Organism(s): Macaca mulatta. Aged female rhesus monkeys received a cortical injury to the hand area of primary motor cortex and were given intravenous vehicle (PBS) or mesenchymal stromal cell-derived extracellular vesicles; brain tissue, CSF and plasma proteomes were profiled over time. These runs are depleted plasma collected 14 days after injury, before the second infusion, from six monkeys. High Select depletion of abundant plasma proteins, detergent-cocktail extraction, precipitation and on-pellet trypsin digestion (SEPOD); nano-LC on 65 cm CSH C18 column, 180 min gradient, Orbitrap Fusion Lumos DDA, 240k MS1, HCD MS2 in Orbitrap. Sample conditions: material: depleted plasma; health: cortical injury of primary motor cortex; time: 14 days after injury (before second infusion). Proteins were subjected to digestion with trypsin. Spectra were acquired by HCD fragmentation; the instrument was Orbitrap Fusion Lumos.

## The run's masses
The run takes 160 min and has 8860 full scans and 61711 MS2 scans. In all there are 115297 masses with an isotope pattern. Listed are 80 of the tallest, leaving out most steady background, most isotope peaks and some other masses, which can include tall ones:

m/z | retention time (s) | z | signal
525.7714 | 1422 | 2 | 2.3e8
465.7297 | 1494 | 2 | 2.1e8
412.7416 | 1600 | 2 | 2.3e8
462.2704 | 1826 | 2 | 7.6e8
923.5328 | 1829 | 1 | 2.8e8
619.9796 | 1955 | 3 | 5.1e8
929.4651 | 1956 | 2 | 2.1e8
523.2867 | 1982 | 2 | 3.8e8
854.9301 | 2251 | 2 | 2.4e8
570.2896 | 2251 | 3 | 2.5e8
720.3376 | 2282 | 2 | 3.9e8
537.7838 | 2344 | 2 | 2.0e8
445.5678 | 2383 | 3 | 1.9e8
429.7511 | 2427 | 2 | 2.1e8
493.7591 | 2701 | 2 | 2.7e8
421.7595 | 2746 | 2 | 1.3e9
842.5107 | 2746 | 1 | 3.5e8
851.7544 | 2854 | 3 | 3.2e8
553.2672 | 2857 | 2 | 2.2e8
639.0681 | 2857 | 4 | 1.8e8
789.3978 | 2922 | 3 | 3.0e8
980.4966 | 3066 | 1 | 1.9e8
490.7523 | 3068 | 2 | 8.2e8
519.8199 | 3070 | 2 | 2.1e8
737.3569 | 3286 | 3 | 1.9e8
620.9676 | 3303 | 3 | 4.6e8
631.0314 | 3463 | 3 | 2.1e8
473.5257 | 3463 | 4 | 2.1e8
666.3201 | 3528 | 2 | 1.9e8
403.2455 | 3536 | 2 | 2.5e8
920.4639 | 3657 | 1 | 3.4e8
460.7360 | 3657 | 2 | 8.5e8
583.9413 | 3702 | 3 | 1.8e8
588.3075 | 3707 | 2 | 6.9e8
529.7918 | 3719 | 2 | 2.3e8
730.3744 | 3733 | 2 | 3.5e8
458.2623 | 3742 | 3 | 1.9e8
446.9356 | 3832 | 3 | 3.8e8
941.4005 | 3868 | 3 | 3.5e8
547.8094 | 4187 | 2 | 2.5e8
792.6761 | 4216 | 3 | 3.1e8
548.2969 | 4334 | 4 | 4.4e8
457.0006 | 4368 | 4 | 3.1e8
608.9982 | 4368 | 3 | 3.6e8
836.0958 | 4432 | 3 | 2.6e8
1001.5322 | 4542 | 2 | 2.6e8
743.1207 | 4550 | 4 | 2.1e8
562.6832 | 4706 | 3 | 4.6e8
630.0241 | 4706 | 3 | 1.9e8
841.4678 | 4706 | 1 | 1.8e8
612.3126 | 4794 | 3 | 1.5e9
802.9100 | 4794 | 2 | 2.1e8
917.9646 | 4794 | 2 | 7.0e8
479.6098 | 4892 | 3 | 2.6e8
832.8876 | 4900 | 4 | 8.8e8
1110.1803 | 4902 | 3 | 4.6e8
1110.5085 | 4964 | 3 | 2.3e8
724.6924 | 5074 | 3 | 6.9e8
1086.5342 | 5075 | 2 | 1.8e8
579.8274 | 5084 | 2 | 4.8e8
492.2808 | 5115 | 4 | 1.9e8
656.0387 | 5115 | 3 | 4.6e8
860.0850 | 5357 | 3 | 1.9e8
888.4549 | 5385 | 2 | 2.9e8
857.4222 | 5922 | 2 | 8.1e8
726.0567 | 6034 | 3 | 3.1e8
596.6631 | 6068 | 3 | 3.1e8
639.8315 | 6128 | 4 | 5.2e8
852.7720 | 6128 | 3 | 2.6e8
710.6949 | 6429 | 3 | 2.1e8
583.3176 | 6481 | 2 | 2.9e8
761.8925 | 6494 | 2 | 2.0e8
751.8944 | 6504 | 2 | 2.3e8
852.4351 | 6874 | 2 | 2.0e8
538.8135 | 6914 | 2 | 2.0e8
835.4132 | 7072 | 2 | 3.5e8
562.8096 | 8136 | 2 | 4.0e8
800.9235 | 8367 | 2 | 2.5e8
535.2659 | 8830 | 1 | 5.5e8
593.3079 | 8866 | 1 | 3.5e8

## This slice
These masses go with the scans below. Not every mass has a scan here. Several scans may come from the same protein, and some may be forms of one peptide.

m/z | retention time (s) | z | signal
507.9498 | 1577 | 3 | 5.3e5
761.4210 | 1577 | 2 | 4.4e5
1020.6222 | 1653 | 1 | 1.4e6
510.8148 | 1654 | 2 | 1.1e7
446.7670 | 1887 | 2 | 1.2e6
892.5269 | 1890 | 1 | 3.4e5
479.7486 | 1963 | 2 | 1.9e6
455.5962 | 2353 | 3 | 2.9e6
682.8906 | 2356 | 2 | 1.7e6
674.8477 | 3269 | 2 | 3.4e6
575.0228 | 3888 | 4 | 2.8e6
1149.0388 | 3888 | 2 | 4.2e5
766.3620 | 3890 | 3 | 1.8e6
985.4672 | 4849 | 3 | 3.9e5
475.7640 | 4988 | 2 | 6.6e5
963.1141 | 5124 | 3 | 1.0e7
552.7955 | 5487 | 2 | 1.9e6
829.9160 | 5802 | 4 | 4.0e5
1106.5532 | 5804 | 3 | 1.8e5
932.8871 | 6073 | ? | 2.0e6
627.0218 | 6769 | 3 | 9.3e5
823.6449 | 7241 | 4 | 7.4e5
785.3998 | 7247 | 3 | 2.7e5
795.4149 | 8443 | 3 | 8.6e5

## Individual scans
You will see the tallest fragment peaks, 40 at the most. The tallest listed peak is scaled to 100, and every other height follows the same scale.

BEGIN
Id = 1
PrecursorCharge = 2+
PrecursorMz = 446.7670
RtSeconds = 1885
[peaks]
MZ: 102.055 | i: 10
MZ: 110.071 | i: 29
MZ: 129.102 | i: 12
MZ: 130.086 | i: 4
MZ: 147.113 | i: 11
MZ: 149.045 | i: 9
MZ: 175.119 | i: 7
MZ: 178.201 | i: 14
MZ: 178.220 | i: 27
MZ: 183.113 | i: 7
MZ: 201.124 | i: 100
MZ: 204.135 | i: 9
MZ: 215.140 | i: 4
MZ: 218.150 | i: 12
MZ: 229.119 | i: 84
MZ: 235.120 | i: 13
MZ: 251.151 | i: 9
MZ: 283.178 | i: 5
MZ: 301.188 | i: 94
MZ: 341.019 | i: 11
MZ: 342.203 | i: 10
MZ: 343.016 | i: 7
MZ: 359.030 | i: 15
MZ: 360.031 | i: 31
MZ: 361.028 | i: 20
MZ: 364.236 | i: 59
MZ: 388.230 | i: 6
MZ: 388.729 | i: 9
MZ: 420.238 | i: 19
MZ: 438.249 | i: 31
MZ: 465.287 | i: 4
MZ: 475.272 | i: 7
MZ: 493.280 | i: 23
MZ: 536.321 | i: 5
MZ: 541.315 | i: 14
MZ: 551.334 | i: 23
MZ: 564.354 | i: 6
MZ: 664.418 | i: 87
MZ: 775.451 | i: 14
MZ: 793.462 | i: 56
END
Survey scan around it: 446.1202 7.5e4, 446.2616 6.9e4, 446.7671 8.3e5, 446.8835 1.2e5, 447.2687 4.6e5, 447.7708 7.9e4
Interpretation: VEILHPGK (99%)
From: Complement component C6 (C6, F7HG52)
Ion assignments: 102.055 immonium E; 110.071 immonium H; 129.102 y1-H2O; 130.086 y1-NH3; 147.113 y1; 201.124 a2; 204.135 y2; 229.119 b2; 235.120 int(HP); 251.151 int(LH); 283.178 y3-H2O; 301.188 y3; 342.203 b3; 364.236 int(ILH); 388.230 y7-H2O^2+; 420.238 y4-H2O; 438.249 y4; 493.280 int(EILH); 551.334 y5; 664.418 y6; 775.451 y7-H2O; 793.462 y7

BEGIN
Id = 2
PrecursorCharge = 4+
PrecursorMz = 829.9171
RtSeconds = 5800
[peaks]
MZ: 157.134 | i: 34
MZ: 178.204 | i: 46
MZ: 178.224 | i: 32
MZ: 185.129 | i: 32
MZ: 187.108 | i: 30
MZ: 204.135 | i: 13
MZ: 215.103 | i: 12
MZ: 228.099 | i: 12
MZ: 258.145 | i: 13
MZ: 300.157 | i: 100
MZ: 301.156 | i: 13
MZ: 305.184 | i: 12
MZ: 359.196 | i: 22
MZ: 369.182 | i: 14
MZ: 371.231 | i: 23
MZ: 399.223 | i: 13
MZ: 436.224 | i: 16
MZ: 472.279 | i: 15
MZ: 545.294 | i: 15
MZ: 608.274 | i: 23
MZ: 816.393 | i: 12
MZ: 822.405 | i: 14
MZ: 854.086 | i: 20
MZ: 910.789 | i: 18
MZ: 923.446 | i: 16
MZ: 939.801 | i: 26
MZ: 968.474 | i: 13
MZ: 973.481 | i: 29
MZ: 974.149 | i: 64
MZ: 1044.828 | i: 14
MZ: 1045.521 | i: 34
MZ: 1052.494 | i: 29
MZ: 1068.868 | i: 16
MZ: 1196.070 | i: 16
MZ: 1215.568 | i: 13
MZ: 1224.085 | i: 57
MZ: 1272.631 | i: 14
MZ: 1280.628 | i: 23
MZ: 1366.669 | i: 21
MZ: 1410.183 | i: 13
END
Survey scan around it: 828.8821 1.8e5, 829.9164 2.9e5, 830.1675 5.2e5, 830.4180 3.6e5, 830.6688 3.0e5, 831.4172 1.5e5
Interpretation: IADVTSGLIGGEDGRVYVYNGKETTLGDMTGK (90%)
From: Phosphatidylinositol-glycan-specific phospholipase D (GPLD1, F7H5Q6)
Ion assignments: 157.134 a2; 185.129 b2; 187.108 y2-NH3; 204.135 y2; 215.103 int(DV); 258.145 int(KE); 300.157 b3; 305.184 y3; 359.196 int(KET); 371.231 a4; 399.223 b4; 436.224 y4; 608.274 y6; 816.393 y23^3+; 822.405 y8; 854.086 y24^3+; 910.789 y26^3+; 923.446 y9; 939.801 y27^3+; 973.481 y28^3+; 1052.494 y10; 1215.568 y23-NH3^2+; 1224.085 y23^2+; 1280.628 y24^2+

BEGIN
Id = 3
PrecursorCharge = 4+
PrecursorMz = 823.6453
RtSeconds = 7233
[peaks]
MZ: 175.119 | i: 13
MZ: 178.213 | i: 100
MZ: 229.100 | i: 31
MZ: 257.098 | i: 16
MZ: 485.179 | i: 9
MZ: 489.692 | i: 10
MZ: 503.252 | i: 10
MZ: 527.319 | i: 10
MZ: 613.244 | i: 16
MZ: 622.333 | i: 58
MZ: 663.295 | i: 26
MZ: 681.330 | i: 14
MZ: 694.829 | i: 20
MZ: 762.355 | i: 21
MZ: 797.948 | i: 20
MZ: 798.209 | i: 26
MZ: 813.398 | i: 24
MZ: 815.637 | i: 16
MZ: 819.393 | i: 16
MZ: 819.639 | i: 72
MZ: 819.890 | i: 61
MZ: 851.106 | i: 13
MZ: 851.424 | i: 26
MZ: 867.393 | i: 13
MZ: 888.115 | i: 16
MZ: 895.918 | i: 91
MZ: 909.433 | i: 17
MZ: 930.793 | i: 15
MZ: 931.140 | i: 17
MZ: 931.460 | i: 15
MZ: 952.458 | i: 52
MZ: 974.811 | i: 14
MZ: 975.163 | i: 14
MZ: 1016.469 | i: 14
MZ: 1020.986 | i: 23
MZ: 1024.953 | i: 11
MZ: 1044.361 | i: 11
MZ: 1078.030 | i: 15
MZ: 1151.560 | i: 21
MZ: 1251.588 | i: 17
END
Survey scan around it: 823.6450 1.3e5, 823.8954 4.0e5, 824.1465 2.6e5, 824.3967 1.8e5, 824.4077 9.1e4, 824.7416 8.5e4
Interpretation: C(+39.99)LNNQQLHFLHIGSC(+57.02)QDGRQLEWGLER (40%)
From: Complement component C6 (C6, F7HG52), if the peptide is right
Ion assignments: 175.119 y1; 229.100 a2; 257.098 b2; 485.179 b4; 613.244 b5; 622.333 y10^2+; 694.829 b11^2+; 813.398 y20^3+; 819.393 p-NH3^4+; 851.106 y21^3+; 867.393 y14^2+; 895.918 y15^2+; 952.458 y16^2+; 1020.986 y17^2+; 1024.953 b17^2+; 1251.588 b10

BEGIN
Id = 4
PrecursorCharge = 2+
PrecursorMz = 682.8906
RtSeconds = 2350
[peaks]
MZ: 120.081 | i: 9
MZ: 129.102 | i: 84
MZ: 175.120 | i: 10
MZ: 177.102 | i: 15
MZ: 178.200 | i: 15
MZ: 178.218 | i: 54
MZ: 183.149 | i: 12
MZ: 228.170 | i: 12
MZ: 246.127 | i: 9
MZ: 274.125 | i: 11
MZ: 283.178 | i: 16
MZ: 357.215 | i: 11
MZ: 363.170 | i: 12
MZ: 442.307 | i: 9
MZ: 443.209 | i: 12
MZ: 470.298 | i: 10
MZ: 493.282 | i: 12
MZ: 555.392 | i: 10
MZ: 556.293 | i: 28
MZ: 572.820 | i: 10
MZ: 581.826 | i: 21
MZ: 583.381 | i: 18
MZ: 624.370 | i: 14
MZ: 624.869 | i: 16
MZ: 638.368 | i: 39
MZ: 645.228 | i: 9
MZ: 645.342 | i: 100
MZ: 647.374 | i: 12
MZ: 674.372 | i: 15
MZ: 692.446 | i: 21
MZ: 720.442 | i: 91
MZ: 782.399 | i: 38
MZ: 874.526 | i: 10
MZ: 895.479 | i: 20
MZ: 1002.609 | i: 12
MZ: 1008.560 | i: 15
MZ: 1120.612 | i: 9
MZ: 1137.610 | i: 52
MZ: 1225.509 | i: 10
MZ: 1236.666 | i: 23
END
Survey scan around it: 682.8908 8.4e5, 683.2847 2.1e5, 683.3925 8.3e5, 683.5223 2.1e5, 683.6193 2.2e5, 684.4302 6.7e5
Interpretation: KVEILHPGKC(+57.02)LA (99%)
From: Complement component C6 (C6, F7HG52)
Ion assignments: 228.170 b2; 246.127 int(C(+57.02)L-CO); 274.125 int(C(+57.02)L); 283.178 int(PGK); 357.215 b3; 363.170 y3; 443.209 int(PGKC(+57.02)); 470.298 b4; 556.293 int(PGKC(+57.02)L); 572.820 b10-H2O^2+; 581.826 b10^2+; 583.381 b5; 638.368 b11^2+; 645.342 y6; 674.372 p-NH3^2+; 692.446 a6; 720.442 b6; 782.399 y7; 874.526 b8; 895.479 y8; 1002.609 b9; 1008.560 y9; 1137.610 y10; 1236.666 y11

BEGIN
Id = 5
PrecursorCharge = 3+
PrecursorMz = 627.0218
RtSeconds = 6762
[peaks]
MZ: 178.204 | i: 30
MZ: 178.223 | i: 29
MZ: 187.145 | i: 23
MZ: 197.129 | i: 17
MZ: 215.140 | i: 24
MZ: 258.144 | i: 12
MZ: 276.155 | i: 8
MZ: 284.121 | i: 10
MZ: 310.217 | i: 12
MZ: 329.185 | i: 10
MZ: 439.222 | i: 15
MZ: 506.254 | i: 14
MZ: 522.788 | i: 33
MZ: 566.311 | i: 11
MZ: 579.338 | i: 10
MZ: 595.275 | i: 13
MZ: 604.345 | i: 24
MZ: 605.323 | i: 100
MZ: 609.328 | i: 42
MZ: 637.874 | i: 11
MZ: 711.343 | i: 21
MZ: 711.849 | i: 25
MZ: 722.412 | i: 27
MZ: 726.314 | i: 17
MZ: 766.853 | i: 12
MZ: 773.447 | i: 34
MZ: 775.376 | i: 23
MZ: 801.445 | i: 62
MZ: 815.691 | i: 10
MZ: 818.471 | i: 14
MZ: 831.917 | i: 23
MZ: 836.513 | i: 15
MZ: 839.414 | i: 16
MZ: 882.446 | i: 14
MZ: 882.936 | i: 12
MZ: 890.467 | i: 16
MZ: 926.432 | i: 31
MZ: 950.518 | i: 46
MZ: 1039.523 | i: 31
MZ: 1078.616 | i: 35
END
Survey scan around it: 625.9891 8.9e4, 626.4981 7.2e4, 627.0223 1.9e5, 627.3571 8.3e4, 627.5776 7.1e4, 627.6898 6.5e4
Interpretation: RWYVPVKDLLGIYEK (99%)
From: Phosphatidylinositol-glycan-specific phospholipase D (GPLD1, F7H5Q6)
Ion assignments: 197.129 int(VP); 258.144 y2-H2O; 276.155 y2; 439.222 y3; 506.254 b3; 522.788 b8^2+; 605.323 b4; 609.328 y5; 637.874 y11^2+; 722.412 y6; 773.447 a6; 801.445 b6; 818.471 y7-NH3; 950.518 y8; 1078.616 y9

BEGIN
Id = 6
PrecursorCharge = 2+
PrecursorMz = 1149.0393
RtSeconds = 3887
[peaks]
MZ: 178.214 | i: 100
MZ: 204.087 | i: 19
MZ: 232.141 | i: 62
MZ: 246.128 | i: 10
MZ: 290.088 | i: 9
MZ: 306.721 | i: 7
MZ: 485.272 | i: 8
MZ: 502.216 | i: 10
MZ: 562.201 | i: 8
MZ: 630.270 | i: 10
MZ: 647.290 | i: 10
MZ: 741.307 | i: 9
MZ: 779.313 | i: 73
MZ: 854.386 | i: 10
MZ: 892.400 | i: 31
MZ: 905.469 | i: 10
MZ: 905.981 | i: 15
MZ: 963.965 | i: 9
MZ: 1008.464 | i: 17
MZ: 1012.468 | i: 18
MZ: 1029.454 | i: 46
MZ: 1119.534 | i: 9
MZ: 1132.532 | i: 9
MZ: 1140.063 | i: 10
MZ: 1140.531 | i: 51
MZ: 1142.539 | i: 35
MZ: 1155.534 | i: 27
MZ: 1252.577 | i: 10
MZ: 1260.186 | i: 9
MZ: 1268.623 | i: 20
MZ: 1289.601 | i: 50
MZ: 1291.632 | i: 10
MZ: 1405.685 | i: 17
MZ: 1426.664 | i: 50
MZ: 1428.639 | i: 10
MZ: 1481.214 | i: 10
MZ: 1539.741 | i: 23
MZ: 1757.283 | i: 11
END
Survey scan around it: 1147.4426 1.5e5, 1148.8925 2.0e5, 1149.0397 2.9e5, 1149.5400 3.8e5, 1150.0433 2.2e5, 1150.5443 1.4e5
Interpretation: C(+57.02)LNNQQLHFLHIGSC(+57.02)QDGR (99%)
From: Complement component C6 (C6, F7HG52)
Ion assignments: 232.141 y2; 246.128 a2; 502.216 b4; 630.270 b5; 741.307 b6-NH3; 779.313 y7; 854.386 b7-NH3; 892.400 y8; 1008.464 b8; 1012.468 y17^2+; 1029.454 y9; 1140.531 p-NH3^2+; 1142.539 y10; 1155.534 b9; 1268.623 b10; 1289.601 y11; 1405.685 b11; 1426.664 y12; 1539.741 y13

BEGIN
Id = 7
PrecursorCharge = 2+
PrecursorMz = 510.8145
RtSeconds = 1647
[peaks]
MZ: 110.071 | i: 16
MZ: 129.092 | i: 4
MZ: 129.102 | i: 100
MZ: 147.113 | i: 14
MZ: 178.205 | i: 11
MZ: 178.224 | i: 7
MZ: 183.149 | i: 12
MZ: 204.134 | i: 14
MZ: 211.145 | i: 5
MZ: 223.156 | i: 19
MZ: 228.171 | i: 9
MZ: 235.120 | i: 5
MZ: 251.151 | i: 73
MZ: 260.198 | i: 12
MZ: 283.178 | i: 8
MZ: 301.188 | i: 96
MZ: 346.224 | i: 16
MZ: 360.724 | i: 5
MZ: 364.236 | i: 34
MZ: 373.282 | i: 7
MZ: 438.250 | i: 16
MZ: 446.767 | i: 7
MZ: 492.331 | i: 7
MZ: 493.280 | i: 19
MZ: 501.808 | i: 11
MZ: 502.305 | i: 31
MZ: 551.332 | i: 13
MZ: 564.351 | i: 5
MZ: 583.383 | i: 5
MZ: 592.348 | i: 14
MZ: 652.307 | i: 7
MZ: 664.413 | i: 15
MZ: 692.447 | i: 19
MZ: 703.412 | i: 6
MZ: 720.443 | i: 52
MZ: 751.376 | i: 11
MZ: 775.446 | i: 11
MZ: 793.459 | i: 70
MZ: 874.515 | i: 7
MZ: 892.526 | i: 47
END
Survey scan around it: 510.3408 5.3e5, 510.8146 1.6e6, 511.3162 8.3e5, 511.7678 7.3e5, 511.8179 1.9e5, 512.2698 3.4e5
Against scan 1, this peptide measures about 128.10 Da heavier. The peaks in common include scan 1's y1, y2, y3, y4, y5, y6 and y7.
Interpretation: KVEILHPGK (99%)
From: Complement component C6 (C6, F7HG52)
Ion assignments: 110.071 immonium H; 129.102 y1-H2O; 147.113 y1; 204.134 y2; 211.145 b2-NH3; 223.156 int(LH-CO); 228.171 b2; 235.120 int(HP); 251.151 int(LH); 283.178 y3-H2O; 301.188 y3; 360.724 b6^2+; 364.236 int(ILH); 438.250 y4; 446.767 y8^2+; 493.280 int(EILH); 501.808 p-H2O^2+; 502.305 p-NH3^2+; 551.332 y5; 583.383 b5; 664.413 y6; 692.447 a6; 703.412 b6-NH3; 720.443 b6; 775.446 y7-H2O; 793.459 y7; 874.515 b8; 892.526 y8

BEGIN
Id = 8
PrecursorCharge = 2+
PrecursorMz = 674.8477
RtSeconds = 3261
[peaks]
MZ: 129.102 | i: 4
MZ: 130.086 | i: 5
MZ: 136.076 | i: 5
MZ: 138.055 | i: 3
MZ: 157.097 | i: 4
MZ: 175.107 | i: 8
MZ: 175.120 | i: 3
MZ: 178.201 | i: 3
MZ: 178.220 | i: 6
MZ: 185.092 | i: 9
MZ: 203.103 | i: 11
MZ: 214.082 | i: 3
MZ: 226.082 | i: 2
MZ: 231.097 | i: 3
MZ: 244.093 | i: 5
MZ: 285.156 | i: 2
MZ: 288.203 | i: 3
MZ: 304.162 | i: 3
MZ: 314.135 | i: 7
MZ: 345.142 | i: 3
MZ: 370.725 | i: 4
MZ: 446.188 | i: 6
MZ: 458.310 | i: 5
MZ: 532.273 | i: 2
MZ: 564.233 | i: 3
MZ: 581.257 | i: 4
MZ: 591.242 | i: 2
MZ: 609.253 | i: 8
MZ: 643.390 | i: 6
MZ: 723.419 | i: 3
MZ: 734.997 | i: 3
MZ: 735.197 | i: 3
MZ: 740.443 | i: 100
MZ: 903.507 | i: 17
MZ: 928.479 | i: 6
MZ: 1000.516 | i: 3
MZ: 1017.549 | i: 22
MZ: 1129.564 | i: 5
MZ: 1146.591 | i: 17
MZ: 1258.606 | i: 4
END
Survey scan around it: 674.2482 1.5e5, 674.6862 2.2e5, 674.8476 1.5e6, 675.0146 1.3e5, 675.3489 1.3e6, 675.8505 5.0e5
Interpretation: TTENYPNAGLIR (99%)
From: a variant or close relative of Apolipoprotein(a) (LPA, P14417)
Ion assignments: 136.076 immonium Y; 175.107 a2; 175.120 y1; 185.092 b2-H2O; 203.103 b2; 226.082 int(EN-H2O); 231.097 int(TE); 244.093 int(EN); 288.203 y2; 314.135 b3-H2O; 345.142 int(TEN); 370.725 y7^2+; 446.188 b4; 458.310 y4; 581.257 a5; 591.242 b5-H2O; 609.253 b5; 643.390 y6; 723.419 y7-NH3; 740.443 y7; 903.507 y8; 1000.516 y9-NH3; 1017.549 y9; 1129.564 y10-NH3; 1146.591 y10

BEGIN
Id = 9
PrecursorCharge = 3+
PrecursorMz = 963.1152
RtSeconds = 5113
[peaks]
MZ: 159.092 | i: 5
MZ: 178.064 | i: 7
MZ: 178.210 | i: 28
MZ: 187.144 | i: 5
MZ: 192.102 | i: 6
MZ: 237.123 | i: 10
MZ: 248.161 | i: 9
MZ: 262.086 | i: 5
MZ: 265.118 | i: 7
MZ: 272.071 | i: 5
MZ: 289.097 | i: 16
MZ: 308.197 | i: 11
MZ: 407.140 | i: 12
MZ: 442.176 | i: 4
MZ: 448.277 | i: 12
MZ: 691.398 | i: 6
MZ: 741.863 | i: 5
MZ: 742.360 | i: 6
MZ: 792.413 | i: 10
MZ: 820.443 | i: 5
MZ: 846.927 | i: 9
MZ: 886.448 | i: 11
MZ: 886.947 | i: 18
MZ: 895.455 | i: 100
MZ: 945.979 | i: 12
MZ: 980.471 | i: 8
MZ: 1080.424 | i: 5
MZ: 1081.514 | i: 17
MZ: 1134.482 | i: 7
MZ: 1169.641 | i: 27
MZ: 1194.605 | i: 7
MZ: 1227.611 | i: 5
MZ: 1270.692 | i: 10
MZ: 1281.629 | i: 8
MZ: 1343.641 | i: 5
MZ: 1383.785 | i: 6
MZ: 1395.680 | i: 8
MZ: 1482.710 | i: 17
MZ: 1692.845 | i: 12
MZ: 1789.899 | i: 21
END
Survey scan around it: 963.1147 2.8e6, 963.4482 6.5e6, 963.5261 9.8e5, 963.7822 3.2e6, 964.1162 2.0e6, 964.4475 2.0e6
Interpretation: YTC(+57.02)QGNSWTPPISNSLTC(+57.02)EKDSLTK (99%)
From: Complement component C6 (C6, F7HG52)
Ion assignments: 159.092 immonium W; 237.123 a2; 248.161 y2; 262.086 int(TC(+57.02)); 265.118 b2; 289.097 int(C(+57.02)Q); 308.197 int(PPI); 407.140 b3-H2O; 448.277 y4; 691.398 y6; 741.863 y13^2+; 742.360 y13^2+ iso1; 820.443 y7; 846.927 y15^2+; 886.448 y16-H2O^2+; 886.947 y16-NH3^2+; 895.455 y16^2+; 945.979 y17^2+; 980.471 y8; 1080.424 b9-H2O; 1081.514 y9; 1194.605 y10; 1281.629 y11; 1395.680 y12; 1482.710 y13; 1692.845 y15; 1789.899 y16

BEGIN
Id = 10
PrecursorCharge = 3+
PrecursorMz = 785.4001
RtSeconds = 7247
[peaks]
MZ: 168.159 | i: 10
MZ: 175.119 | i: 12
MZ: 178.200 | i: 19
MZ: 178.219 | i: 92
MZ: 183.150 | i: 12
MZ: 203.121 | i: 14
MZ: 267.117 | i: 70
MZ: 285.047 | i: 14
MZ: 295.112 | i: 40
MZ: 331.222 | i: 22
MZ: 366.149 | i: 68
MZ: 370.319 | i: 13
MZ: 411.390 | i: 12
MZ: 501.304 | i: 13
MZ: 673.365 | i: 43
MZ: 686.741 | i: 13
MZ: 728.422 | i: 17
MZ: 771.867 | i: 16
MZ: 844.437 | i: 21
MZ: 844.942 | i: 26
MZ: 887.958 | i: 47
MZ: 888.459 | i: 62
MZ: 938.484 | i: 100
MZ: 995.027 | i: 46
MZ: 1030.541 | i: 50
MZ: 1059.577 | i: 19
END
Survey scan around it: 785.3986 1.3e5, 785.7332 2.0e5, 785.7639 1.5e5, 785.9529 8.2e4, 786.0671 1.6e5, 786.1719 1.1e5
Interpretation: MYALTSDVQPPLLSTFSGDRR (90%)
From: Phosphatidylinositol-glycan-specific phospholipase D (GPLD1, F7H5Q6)
Ion assignments: 175.119 y1; 267.117 a2; 295.112 b2; 331.222 y2; 366.149 b3; 673.365 y12^2+; 844.437 y15^2+; 844.942 y15^2+ iso1; 887.958 y16^2+; 888.459 y16^2+ iso1; 938.484 y17^2+; 995.027 y18^2+; 1030.541 y19^2+

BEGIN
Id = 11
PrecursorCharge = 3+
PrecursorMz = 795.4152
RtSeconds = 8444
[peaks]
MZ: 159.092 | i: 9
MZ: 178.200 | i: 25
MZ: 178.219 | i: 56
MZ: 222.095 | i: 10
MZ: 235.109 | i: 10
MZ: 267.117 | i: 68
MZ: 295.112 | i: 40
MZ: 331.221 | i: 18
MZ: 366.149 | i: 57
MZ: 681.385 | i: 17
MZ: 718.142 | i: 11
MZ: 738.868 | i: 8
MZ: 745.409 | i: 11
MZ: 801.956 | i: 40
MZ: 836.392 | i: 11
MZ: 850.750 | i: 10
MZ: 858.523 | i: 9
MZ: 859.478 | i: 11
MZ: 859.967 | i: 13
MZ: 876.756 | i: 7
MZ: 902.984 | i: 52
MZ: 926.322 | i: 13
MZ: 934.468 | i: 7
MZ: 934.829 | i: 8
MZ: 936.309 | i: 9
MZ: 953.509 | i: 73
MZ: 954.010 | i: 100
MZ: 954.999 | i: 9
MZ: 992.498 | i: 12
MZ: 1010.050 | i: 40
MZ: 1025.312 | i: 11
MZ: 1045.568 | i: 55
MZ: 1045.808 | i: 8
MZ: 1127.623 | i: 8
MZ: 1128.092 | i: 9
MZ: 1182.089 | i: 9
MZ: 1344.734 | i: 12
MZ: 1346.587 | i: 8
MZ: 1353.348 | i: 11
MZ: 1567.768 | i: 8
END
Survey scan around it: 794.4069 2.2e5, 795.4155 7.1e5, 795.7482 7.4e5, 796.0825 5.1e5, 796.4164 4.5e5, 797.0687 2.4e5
Interpretation: MYALTSDLQPLLLSTFSGDRR (90%)
From: a variant or close relative of Phosphatidylinositol-glycan-specific phospholipase D (GPLD1, F7H5Q6)
Ion assignments: 235.109 int(YA); 267.117 a2; 295.112 b2; 331.221 y2; 366.149 b3; 681.385 y12^2+; 745.409 y13^2+; 801.956 y14^2+; 902.984 y16^2+; 953.509 y17^2+; 954.010 y17^2+ iso1; 1010.050 y18^2+; 1045.568 y19^2+; 1344.734 y12-NH3

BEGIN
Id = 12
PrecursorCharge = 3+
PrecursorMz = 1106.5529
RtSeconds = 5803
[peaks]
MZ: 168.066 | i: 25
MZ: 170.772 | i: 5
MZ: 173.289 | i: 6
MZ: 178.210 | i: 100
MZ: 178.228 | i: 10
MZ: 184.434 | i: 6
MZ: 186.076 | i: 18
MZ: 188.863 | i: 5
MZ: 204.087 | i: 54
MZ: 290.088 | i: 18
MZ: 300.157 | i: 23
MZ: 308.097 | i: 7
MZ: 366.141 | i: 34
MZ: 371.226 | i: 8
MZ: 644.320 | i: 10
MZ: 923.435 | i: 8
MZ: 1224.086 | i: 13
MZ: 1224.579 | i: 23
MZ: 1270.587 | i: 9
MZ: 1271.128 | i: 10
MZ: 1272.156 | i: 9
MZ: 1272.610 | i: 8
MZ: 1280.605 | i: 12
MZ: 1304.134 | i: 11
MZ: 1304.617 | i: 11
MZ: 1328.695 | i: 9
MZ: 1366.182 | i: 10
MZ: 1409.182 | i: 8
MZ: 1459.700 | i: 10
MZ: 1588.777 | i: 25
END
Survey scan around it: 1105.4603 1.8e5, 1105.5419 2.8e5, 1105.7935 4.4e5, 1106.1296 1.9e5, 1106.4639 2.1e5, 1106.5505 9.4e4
Interpretation: IADVTSGLIGGEDGRVYVYNGKETTLGDMTGK picked at isotope +1 (60%)
From: Phosphatidylinositol-glycan-specific phospholipase D (GPLD1, F7H5Q6), if the peptide is right
Ion assignments: 300.157 b3; 644.320 b7; 923.435 y9; 1224.086 y23^2+; 1224.579 y23^2+ iso1; 1280.605 y24^2+; 1409.182 y27^2+; 1459.700 y28^2+

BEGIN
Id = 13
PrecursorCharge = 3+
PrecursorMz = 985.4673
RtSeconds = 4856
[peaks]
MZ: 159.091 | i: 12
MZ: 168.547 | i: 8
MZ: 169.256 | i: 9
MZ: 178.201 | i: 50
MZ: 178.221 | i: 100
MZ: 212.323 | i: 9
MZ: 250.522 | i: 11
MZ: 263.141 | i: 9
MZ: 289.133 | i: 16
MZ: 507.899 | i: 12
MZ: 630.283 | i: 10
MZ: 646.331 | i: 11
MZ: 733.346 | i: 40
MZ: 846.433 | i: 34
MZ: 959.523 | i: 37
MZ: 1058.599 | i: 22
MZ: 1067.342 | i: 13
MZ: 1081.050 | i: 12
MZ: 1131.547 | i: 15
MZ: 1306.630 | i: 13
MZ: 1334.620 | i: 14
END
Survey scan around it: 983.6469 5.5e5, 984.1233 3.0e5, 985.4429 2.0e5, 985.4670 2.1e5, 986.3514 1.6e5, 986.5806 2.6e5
Interpretation: C(+57.02)KSWMTPC(+57.02)PEEKAQYVLISPEASSR (90%)
From: Phosphatidylinositol-glycan-specific phospholipase D (GPLD1, F7H5Q6)
Ion assignments: 159.091 immonium W; 263.141 int(YV); 289.133 b2; 733.346 y7; 846.433 y8; 959.523 y9; 1058.599 y10; 1081.050 y19^2+; 1131.547 y20^2+

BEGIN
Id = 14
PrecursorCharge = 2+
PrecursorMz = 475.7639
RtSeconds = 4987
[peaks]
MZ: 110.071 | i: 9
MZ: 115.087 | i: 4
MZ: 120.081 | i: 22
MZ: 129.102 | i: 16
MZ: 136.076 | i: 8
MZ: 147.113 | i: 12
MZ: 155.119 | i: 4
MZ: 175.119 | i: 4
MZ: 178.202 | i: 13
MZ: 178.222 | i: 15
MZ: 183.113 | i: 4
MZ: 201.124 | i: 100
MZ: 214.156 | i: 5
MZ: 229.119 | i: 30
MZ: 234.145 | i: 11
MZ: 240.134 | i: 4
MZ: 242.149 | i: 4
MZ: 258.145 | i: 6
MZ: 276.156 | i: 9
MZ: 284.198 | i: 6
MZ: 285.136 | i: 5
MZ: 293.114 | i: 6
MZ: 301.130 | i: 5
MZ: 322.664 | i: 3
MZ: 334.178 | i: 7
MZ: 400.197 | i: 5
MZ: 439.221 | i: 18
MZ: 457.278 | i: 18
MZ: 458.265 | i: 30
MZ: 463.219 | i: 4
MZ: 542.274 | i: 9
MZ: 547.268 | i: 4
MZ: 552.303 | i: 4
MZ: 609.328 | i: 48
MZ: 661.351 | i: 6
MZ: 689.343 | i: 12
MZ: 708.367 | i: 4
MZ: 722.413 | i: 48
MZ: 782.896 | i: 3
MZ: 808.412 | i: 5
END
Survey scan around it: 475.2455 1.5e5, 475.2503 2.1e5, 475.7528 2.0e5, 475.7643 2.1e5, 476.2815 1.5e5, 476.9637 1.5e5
Relative to scan 5, this peptide measures about 928.53 Da lighter. Shared peaks include that scan's y2, y3, y5 and y6.
Interpretation: DLLGIYEK (99%)
From: Phosphatidylinositol-glycan-specific phospholipase D (GPLD1, F7H5Q6)
Ion assignments: 129.102 y1-H2O; 136.076 immonium Y; 147.113 y1; 201.124 a2; 229.119 b2; 258.145 y2-H2O; 276.156 y2; 284.198 int(LLG); 293.114 int(YE); 334.178 int(GIY); 439.221 y3; 463.219 int(GIYE); 552.303 y4; 609.328 y5; 722.413 y6

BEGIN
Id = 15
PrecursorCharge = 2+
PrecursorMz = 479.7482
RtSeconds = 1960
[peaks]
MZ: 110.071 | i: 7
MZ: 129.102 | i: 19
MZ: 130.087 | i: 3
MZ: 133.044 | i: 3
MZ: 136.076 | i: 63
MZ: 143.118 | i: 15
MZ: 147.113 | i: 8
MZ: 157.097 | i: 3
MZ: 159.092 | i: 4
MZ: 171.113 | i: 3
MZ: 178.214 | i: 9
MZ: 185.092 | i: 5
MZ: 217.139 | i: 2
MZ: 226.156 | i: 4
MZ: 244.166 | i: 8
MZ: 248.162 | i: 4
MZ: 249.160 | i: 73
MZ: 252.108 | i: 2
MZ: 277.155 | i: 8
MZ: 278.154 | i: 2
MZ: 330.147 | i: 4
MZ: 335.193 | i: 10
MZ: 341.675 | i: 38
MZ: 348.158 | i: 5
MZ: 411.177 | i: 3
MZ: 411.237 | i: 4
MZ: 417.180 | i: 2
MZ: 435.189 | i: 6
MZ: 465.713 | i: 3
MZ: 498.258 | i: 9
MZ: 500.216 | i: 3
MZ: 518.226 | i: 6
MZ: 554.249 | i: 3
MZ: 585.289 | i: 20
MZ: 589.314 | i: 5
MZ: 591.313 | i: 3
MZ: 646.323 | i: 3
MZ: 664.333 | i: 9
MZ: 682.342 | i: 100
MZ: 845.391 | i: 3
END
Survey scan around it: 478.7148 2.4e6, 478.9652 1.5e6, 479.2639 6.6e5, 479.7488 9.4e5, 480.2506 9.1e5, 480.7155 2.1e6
Interpretation: LYPSYSTK (99%)
From: Phosphatidylinositol-glycan-specific phospholipase D (GPLD1, F7H5Q6)
Ion assignments: 129.102 y1-H2O; 130.087 y1-NH3; 136.076 immonium Y; 147.113 y1; 157.097 int(PS-CO); 185.092 int(PS); 248.162 y2; 249.160 a2; 277.155 b2; 330.147 int(YPS-H2O); 335.193 y3; 341.675 y6^2+; 348.158 int(YPS); 435.189 int(PSYS); 498.258 y4; 585.289 y5; 664.333 y6-H2O; 682.342 y6

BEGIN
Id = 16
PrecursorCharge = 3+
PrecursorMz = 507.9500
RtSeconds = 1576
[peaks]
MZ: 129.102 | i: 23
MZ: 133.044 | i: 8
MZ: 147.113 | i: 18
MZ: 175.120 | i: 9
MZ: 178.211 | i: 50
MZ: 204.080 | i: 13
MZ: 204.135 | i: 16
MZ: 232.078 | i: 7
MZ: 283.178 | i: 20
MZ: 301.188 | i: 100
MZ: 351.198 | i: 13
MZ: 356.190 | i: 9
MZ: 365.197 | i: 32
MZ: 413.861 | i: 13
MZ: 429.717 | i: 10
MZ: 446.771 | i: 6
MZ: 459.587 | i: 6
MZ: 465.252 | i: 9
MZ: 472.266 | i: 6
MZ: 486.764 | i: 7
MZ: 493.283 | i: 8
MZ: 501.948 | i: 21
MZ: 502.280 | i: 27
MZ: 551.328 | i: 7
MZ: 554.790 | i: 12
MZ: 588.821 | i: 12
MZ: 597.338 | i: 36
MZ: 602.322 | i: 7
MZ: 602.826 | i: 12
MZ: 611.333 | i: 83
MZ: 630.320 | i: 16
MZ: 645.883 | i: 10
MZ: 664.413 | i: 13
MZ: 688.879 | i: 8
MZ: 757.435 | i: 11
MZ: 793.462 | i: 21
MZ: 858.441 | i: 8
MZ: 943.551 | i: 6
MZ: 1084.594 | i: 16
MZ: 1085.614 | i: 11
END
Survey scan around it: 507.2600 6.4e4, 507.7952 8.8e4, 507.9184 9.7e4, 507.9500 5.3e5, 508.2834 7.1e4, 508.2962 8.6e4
Compared with scan 7, the neutral mass is about 501.21 Da heavier. Shared peaks include scan 7's y1, y2, y3, y5, y6, y7 and y8^2+. Shifted by that mass, divided by the ion's charge: that scan's b5 to 1084.594 (b9 here), b6^2+ to 611.333 (b10^2+ here).
Interpretation: C(+57.02)ANRKVEILHPGK (99%)
From: Complement component C6 (C6, F7HG52)
Ion assignments: 129.102 y1-H2O; 133.044 a1; 147.113 y1; 204.080 a2; 204.135 y2; 232.078 b2; 283.178 y3-H2O; 301.188 y3; 356.190 b6-H2O^2+; 365.197 b6^2+; 429.717 b7^2+; 446.771 y8^2+; 493.283 int(EILH); 501.948 p-H2O^3+; 502.280 p-NH3^3+; 551.328 y5; 602.322 b10-H2O^2+; 602.826 b10-NH3^2+; 611.333 b10^2+; 630.320 b5; 645.883 y11^2+; 664.413 y6; 793.462 y7; 858.441 b7; 1084.594 b9

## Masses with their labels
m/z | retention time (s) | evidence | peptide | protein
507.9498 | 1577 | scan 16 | C(+57.02)ANRKVEILHPGK | Complement component C6 (F7HG52)
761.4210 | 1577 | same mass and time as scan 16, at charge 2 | C(+57.02)ANRKVEILHPGK | Complement component C6 (F7HG52)
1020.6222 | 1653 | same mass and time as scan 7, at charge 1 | KVEILHPGK | Complement component C6 (F7HG52)
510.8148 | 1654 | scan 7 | KVEILHPGK | Complement component C6 (F7HG52)
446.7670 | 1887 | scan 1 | VEILHPGK | Complement component C6 (F7HG52)
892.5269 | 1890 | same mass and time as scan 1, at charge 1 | VEILHPGK | Complement component C6 (F7HG52)
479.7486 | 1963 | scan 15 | LYPSYSTK | GPLD1
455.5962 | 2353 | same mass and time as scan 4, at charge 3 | KVEILHPGKC(+57.02)LA | Complement component C6 (F7HG52)
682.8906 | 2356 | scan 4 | KVEILHPGKC(+57.02)LA | Complement component C6 (F7HG52)
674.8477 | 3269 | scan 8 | TTENYPNAGLIR | a variant or close relative of LPA
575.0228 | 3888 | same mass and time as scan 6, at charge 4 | C(+57.02)LNNQQLHFLHIGSC(+57.02)QDGR | Complement component C6 (F7HG52)
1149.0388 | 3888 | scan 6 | C(+57.02)LNNQQLHFLHIGSC(+57.02)QDGR | Complement component C6 (F7HG52)
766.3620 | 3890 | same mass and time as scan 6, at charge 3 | C(+57.02)LNNQQLHFLHIGSC(+57.02)QDGR | Complement component C6 (F7HG52)
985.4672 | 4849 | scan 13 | C(+57.02)KSWMTPC(+57.02)PEEKAQYVLISPEASSR | GPLD1
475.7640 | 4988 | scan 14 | DLLGIYEK | GPLD1
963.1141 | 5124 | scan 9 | YTC(+57.02)QGNSWTPPISNSLTC(+57.02)EKDSLTK | Complement component C6 (F7HG52)
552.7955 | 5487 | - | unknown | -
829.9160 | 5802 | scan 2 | IADVTSGLIGGEDGRVYVYNGKETTLGDMTGK | GPLD1
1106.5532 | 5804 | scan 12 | IADVTSGLIGGEDGRVYVYNGKETTLGDMTGK picked at isotope +1 (uncertain) | GPLD1, if the peptide is right
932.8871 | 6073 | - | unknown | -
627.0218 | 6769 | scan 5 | RWYVPVKDLLGIYEK | GPLD1
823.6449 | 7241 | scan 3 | C(+39.99)LNNQQLHFLHIGSC(+57.02)QDGRQLEWGLER (only a guess) | Complement component C6 (F7HG52), if the peptide is right
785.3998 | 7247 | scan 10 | MYALTSDVQPPLLSTFSGDRR | GPLD1
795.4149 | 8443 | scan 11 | MYALTSDLQPLLLSTFSGDRR | a variant or close relative of GPLD1

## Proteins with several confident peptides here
- Scans 1, 4, 6, 7, 9 and 16: 6 peptides of Complement component C6 (C6, F7HG52). These scans cover residues 772-796, 851-869 and 947-962 of its 962 residues. Scan 3 may belong here too.
- Scans 2, 5, 10, 11, 13, 14 and 15: 7 peptides of Phosphatidylinositol-glycan-specific phospholipase D (GPLD1, F7H5Q6) or of its close relatives. Scan 12 may belong here too.